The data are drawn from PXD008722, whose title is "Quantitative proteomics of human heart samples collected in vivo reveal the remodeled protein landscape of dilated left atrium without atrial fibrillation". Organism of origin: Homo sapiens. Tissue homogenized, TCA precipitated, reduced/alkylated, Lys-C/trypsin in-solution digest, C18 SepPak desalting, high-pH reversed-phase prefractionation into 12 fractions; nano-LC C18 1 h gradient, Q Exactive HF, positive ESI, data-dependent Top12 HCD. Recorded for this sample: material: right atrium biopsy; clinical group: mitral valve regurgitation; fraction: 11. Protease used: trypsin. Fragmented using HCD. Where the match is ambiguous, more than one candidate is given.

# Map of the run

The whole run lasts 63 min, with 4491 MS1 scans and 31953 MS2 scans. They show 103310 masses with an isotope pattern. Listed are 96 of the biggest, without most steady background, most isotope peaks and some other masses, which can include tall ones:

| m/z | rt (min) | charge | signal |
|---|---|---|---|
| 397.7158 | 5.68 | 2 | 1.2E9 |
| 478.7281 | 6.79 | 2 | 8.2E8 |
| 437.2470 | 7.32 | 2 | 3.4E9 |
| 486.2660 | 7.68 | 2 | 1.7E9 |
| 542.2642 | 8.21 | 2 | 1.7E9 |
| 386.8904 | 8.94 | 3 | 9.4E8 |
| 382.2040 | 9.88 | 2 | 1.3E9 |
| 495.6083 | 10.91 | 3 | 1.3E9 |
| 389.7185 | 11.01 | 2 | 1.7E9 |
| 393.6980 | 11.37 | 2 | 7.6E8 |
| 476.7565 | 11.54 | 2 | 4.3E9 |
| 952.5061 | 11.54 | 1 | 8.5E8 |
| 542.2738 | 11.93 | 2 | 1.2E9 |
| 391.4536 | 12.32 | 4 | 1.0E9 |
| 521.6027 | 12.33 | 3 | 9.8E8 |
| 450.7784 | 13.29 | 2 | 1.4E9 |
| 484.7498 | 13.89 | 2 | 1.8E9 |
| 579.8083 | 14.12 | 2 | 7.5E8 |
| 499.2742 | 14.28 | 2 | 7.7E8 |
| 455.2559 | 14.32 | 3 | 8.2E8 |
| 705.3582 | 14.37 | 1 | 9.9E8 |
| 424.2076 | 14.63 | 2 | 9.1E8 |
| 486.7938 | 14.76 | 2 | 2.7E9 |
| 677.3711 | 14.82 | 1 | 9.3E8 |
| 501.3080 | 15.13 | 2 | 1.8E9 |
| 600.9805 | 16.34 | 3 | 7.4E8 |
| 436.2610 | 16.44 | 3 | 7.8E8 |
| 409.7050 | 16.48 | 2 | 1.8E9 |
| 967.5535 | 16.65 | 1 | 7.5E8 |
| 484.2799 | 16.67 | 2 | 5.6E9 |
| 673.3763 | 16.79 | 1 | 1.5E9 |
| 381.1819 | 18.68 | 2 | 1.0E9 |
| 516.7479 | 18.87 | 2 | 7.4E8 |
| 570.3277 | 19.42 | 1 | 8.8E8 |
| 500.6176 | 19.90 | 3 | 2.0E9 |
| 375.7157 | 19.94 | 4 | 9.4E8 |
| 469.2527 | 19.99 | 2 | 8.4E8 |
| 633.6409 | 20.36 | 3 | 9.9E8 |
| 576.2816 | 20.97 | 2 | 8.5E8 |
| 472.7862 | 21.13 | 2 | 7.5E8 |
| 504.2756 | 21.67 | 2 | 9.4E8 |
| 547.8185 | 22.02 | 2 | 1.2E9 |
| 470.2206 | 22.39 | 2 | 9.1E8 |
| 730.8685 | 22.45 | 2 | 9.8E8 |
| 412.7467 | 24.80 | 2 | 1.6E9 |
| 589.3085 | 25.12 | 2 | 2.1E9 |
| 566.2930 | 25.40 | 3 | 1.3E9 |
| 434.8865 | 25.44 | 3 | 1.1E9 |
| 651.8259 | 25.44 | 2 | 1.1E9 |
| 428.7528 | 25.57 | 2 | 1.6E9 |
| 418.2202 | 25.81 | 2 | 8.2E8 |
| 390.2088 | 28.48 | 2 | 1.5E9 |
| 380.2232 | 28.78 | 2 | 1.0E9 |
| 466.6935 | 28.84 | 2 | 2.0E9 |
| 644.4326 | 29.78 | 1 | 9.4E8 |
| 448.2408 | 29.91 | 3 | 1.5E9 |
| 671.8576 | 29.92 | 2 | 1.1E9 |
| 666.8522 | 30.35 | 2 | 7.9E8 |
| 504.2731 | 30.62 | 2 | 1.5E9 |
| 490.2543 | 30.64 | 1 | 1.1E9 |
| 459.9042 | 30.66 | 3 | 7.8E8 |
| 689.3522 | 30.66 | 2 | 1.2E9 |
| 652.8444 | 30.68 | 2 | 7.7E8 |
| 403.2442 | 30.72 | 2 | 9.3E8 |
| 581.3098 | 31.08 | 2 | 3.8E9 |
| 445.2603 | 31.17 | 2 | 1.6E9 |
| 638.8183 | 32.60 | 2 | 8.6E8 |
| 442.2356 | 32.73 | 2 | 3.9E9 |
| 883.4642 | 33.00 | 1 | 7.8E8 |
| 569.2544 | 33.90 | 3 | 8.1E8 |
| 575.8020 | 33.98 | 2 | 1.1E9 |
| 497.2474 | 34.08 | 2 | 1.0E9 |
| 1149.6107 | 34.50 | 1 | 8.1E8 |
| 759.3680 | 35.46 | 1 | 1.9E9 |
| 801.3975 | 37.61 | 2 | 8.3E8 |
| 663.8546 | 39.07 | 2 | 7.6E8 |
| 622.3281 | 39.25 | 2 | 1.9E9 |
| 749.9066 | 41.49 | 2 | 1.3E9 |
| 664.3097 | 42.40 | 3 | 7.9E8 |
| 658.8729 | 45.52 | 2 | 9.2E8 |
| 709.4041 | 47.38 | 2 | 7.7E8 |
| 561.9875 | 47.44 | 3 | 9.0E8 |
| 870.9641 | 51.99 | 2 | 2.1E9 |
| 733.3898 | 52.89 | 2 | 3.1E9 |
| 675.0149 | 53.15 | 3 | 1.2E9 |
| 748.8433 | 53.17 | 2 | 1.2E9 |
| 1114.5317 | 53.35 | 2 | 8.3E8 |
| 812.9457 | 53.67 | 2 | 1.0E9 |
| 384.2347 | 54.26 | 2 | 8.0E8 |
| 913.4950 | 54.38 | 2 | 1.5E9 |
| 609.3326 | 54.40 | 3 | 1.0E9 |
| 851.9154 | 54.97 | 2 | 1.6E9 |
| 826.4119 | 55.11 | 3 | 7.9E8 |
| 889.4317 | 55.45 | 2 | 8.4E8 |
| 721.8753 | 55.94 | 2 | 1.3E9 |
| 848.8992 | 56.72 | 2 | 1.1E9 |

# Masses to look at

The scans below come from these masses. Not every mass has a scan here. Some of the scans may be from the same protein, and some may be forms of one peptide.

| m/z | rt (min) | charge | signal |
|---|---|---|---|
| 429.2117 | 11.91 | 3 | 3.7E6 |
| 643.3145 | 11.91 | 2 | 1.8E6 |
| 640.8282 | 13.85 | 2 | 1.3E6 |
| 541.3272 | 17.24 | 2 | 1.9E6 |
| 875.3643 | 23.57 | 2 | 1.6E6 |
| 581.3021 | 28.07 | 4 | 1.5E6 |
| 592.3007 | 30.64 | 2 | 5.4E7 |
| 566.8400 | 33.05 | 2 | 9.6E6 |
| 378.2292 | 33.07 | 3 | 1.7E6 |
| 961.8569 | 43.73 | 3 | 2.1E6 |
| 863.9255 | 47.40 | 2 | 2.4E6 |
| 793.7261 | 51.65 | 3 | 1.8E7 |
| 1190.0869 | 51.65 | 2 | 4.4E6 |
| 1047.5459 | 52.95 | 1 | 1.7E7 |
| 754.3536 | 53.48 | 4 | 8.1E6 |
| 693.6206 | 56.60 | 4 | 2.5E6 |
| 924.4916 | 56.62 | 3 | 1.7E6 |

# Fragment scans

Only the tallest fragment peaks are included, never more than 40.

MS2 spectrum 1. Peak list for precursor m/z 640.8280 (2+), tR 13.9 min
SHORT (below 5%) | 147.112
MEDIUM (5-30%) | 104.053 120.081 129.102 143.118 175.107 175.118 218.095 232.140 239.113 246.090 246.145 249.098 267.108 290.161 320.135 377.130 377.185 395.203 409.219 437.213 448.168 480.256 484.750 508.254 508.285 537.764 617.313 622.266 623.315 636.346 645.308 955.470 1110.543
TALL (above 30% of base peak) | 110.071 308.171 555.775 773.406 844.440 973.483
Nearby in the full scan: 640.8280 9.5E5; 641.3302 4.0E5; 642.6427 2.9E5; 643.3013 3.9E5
Proposed peptide: GLHEAHQLYGR
Conf.: very high, 99%
What each peak is:
H immonium	110.07
a2	143.12
y1	175.12
y2	232.14
internal HE-CO	239.11
internal HE-H2O	249.10
internal HE	267.11
b3-H2O	290.16
b3	308.17
y3	395.20
a4	409.22
b4	437.21
a5	480.26
b5	508.25
y4	508.29
y9++	555.78
a6	617.31
y5	636.35
b6	645.31
y6	773.41
y7	844.44
y8-H2O	955.47
y8	973.48
y9	1110.54

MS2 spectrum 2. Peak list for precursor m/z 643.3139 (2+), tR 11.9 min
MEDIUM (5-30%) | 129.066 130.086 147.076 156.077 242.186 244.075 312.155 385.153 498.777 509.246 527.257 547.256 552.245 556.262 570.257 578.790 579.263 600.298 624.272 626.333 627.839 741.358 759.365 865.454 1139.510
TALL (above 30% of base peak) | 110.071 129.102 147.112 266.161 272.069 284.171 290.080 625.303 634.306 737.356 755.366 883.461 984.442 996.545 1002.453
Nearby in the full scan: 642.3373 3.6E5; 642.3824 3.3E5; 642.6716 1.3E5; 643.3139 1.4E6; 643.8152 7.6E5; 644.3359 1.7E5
Proposed peptide: EC[+57.0215]LKLDQDHK
Conf.: very high, 99%
What each peak is:
H immonium	110.07
y1-H2O	129.10
y1-NH3	130.09
y1	147.11
internal LK	242.19
y2-H2O	266.16
b2-H2O	272.07
y2	284.17
b2	290.08
b3-H2O	385.15
y8++	498.78
y4-H2O	509.25
y4	527.26
b9++	570.26
y9++	578.79
y5-H2O	624.27
b5-H2O	626.33
prec-H2O++	634.31
y6-H2O	737.36
b6-H2O	741.36
y6	755.37
b6	759.37
y7-H2O	865.45
y7	883.46
b8-H2O	984.44
y8	996.55
b8	1002.45
b9	1139.51

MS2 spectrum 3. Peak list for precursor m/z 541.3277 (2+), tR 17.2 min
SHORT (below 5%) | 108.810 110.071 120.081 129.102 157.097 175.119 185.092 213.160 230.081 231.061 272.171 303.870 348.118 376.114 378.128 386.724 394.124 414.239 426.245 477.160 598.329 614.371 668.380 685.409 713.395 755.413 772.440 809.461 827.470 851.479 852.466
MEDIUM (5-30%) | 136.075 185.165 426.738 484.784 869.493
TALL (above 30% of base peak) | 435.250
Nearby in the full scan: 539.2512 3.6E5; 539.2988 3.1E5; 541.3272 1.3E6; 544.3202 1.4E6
Proposed peptide: LVPSASVRPR
Conf.: very high, 99%
What each peak is:
internal PS-CO	157.10
y1	175.12
internal PS	185.09
a2	185.17
b2	213.16
y2	272.17
y7++	386.72
y8-H2O++	426.25
y8-NH3++	426.74
y8++	435.25
y9++	484.78
internal PSASVR	598.33
y5	614.37
y6-NH3	668.38
y6	685.41
y7-NH3	755.41
y7	772.44
y8-H2O	851.48
y8-NH3	852.47
y8	869.49

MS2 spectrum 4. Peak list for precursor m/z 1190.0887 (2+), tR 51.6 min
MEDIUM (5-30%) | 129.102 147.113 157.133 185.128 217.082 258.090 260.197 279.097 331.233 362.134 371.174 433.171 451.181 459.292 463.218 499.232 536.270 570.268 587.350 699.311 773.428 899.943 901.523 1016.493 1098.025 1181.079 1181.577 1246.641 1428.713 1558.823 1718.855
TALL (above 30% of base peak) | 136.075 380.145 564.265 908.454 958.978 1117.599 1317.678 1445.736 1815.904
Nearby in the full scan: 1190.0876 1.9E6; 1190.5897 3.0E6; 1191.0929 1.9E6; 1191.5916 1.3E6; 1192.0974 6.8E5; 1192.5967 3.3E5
Proposed peptide: AIYDTPC[+57.0215]IQAESEKWQQALK
Conf.: very high, 99%
What each peak is:
y1-H2O	129.10
Y immonium	136.08
y1	147.11
a2	157.13
b2	185.13
internal DT	217.08
internal PC[+57.0215]	258.09
y2	260.20
internal YD	279.10
y3	331.23
internal YDT-H2O	362.13
internal PC[+57.0215]I	371.17
internal YDT	380.15
y4	459.29
b4	463.22
internal PC[+57.0215]IQ	499.23
a5	536.27
b5	564.27
internal PC[+57.0215]IQA	570.27
y5	587.35
internal PC[+57.0215]IQAE	699.31
y6	773.43
y15-NH3++	899.94
y7	901.52
y15++	908.45
y16++	958.98
y17++	1016.49
y18++	1098.03
y9	1117.60
prec-H2O++	1181.08
prec-NH3++	1181.58
y10	1246.64
y11	1317.68
y12-NH3	1428.71
y12	1445.74
y13	1558.82
y14	1718.86
y15	1815.90

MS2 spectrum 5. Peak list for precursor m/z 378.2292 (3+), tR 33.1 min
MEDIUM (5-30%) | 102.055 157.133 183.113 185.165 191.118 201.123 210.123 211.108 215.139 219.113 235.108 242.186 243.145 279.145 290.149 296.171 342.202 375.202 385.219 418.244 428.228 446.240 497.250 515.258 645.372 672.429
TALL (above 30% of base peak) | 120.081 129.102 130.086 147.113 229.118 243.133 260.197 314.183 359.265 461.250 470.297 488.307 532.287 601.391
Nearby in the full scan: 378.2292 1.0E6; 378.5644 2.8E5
Proposed peptide: NKAFALEVIK
Conf.: very high, 99%
What each peak is:
E immonium	102.06
F immonium	120.08
y1-H2O	129.10
y1-NH3	130.09
y1	147.11
internal AF-CO	191.12
internal EV-CO	201.12
internal EV-H2O	211.11
internal LE-CO	215.14
internal AF	219.11
internal EV	229.12
y2-H2O	242.19
internal LE	243.13
b2	243.15
y2	260.20
internal AFA	290.15
b3-H2O	296.17
b3	314.18
internal LEV	342.20
y3	359.27
internal KAFA	418.24
b4	461.25
y4-H2O	470.30
y4	488.31
b5-NH3	515.26
b5	532.29
y5	601.39
b6	645.37
y6	672.43

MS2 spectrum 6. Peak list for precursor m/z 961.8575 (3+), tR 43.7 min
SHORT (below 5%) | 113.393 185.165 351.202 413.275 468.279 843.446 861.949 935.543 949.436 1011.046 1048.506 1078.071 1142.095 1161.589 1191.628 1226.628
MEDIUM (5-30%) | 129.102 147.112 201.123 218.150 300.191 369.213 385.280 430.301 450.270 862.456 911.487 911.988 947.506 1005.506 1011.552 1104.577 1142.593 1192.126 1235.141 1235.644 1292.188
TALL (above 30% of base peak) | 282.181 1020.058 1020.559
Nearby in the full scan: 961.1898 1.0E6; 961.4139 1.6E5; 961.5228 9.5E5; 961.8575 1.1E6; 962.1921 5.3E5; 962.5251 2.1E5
Proposed peptide: LSVISVEDPPQRTAGVKVETTEDLVAK via the M+2 peak
Conf.: high, 90%
What each peak is:
y1-H2O	129.10
y1	147.11
b2	201.12
y2	218.15
b3-H2O	282.18
b3	300.19
a4	385.28
b4	413.28
y4	430.30
b8	843.45
y9	1005.51
y19-H2O++	1011.05
y19-NH3++	1011.55
y19++	1020.06
y19++ isotope	1020.56
y10	1104.58
y21++	1142.10
y21++ isotope	1142.59
y22++	1191.63
y22++ isotope	1192.13
b23++	1226.63
y23++	1235.14
y23++ isotope	1235.64

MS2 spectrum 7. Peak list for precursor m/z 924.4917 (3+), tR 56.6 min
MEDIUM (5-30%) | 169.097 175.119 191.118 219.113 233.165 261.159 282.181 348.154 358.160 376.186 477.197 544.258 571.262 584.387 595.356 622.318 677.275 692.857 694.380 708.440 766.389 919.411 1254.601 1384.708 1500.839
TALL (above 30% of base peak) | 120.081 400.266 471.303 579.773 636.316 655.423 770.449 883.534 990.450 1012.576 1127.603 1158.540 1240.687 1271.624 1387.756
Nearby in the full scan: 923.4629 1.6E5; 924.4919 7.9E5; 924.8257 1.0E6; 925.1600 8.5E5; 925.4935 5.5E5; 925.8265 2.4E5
Proposed peptide: AFEEAEKNAPAIIFIDELDAIAPKR
Conf.: very high, 99%
What each peak is:
F immonium	120.08
internal AP	169.10
y1	175.12
a2	191.12
b2	219.11
internal IF-CO	233.17
internal IF	261.16
internal PAI	282.18
b3	348.15
internal IDE	358.16
internal FID	376.19
y3	400.27
y4	471.30
b4	477.20
b10++	544.26
b11-NH3++	571.26
b11++	579.77
y5	584.39
b12++	636.32
y6	655.42
b6	677.28
b13++	692.86
y12++	694.38
b14++	766.39
y7	770.45
y8	883.53
b8	919.41
b9	990.45
y9	1012.58
y10	1127.60
b11	1158.54
y11	1240.69
b12-NH3	1254.60
b12	1271.62
b13	1384.71
y12	1387.76
y13	1500.84

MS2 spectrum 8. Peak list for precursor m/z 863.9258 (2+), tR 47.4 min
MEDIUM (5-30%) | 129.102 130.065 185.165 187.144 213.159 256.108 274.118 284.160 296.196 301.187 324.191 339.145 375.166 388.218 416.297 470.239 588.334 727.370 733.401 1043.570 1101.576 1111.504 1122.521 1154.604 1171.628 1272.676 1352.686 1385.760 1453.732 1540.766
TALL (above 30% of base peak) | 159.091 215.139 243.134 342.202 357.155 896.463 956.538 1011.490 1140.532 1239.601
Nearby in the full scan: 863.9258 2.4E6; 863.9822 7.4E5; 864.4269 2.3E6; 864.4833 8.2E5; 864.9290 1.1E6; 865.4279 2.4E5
Proposed peptide: WSTLVEDYGMELRK
Conf.: very high, 99%
What each peak is:
y1-H2O	129.10
W immonium	159.09
internal LV-CO	185.17
internal TL-CO	187.14
internal LV	213.16
internal TL	215.14
internal EL	243.13
b2-H2O	256.11
b2	274.12
internal LVE-H2O	324.19
internal LVE	342.20
b3-H2O	357.16
b3	375.17
y3	416.30
b4-H2O	470.24
y12++	727.37
y6	733.40
y7	896.46
y8	1011.49
y9-H2O	1122.52
y9	1140.53
y10	1239.60
y11	1352.69
y12	1453.73
y13	1540.77

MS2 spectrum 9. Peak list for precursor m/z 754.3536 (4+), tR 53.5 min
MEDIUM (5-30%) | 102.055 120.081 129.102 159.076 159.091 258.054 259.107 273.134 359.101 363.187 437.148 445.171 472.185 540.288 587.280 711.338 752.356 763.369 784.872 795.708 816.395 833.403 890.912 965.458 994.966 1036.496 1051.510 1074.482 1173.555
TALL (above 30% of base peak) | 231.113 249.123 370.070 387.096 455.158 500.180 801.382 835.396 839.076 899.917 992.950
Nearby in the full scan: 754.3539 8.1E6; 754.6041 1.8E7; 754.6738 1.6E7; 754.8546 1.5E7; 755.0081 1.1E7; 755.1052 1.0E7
Proposed peptide: unassigned

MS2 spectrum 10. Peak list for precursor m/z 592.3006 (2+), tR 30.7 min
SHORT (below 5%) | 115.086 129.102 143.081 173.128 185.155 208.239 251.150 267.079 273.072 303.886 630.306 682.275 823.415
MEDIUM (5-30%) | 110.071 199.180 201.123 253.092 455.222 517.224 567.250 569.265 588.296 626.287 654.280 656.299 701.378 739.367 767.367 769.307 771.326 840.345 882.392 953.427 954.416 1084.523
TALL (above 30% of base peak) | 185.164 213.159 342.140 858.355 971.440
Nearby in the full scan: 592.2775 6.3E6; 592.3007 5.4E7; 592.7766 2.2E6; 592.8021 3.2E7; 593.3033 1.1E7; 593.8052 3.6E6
Proposed peptide: VLLSDSNLHDA
Conf.: very high, 99%
What each peak is:
H immonium	110.07
internal LS-CO	173.13
a2	185.16
internal LS	201.12
b2	213.16
internal LH	251.15
internal HD	253.09
y3	342.14
y4	455.22
y5	569.27
y6	656.30
y7	771.33
y8-H2O	840.35
y8	858.36
y9-H2O	953.43
y9-NH3	954.42
y9	971.44
y10	1084.52

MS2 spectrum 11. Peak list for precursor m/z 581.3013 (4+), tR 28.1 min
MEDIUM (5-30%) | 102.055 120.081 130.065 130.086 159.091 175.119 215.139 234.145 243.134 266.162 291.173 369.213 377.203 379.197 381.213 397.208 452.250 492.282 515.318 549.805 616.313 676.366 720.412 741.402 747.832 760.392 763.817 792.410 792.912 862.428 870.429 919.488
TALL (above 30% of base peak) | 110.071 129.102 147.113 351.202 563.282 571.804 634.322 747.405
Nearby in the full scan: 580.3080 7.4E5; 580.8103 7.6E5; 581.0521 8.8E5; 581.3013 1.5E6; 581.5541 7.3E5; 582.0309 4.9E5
Proposed peptide: HKTELESLKHQQDALWTEK via the M+1 peak
Conf.: high, 90%
What each peak is:
E immonium	102.06
H immonium	110.07
y1-H2O	129.10
y1-NH3	130.09
y1	147.11
W immonium	159.09
b2	266.16
y3	377.20
y4	563.28
y5	676.37
y6	747.41
y13++	792.41
y13++ isotope	792.91
y7	862.43

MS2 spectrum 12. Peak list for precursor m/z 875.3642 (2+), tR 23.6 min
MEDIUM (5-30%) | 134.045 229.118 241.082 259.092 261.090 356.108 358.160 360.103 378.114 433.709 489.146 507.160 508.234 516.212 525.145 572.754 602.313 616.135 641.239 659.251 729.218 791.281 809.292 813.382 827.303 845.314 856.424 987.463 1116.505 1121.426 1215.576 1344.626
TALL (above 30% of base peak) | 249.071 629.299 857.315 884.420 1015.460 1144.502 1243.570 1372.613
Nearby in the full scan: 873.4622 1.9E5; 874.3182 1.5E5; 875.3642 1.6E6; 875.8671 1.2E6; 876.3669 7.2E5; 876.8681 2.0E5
Proposed peptide: ERQTNPSAMEVEEDD
Conf.: very high, 98%
What each peak is:
y1	134.05
internal EV	229.12
internal EE-H2O	241.08
y2	249.07
internal EE	259.09
internal ME	261.09
internal EVE	358.16
y3-H2O	360.10
y3	378.11
b8-H2O++	433.71
y4-H2O	489.15
y4	507.16
b9++	508.23
internal PSAME	516.21
b10++	572.75
b5	629.30
b7	813.38
a8	856.42
b8	884.42
a9	987.46
b9	1015.46
a10	1116.51
y10	1121.43
b10	1144.50
a11	1215.58
b11	1243.57
a12	1344.63
b12	1372.61

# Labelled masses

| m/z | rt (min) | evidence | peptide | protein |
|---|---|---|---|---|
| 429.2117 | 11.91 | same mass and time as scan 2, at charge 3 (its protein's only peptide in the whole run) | EC[+57.0215]LKLDQDHK | DNAJC3 (rests on one peptide) |
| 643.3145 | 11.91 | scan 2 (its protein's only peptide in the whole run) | EC[+57.0215]LKLDQDHK | DNAJC3 (rests on one peptide) |
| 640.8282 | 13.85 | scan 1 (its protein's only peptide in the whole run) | GLHEAHQLYGR | GGT7 (rests on one peptide) |
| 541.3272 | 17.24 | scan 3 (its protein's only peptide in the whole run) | LVPSASVRPR | AARS2 (rests on one peptide) |
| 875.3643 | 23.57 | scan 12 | ERQTNPSAMEVEEDD | VCP |
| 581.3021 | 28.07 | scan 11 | HKTELESLKHQQDALWTEK via the M+1 peak | GOLGA4 |
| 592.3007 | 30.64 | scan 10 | VLLSDSNLHDA | CIAPIN1 |
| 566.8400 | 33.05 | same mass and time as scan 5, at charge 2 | NKAFALEVIK | PPA2 |
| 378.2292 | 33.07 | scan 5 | NKAFALEVIK | PPA2 |
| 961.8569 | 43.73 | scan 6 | LSVISVEDPPQRTAGVKVETTEDLVAK via the M+2 peak | ETFB |
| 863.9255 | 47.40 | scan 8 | WSTLVEDYGMELRK | PSMD12 |
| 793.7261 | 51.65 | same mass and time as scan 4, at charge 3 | AIYDTPC[+57.0215]IQAESEKWQQALK | PSMD12 |
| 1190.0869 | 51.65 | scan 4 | AIYDTPC[+57.0215]IQAESEKWQQALK | PSMD12 |
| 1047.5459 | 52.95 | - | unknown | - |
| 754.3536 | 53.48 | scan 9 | unknown | - |
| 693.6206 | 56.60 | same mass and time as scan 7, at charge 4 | AFEEAEKNAPAIIFIDELDAIAPKR | VCP |
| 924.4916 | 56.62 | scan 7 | AFEEAEKNAPAIIFIDELDAIAPKR | VCP |

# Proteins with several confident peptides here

- Scans 4 and 8: 2 peptides of 26S proteasome non-ATPase regulatory subunit 12 (PSMD12, O00232). These scans cover residues 249-268 and 317-330 of its 456 residues.
- Scans 7 and 12: 2 peptides of Transitional endoplasmic reticulum ATPase (VCP, P55072). These scans cover residues 289-313 and 712-726 of its 806 residues.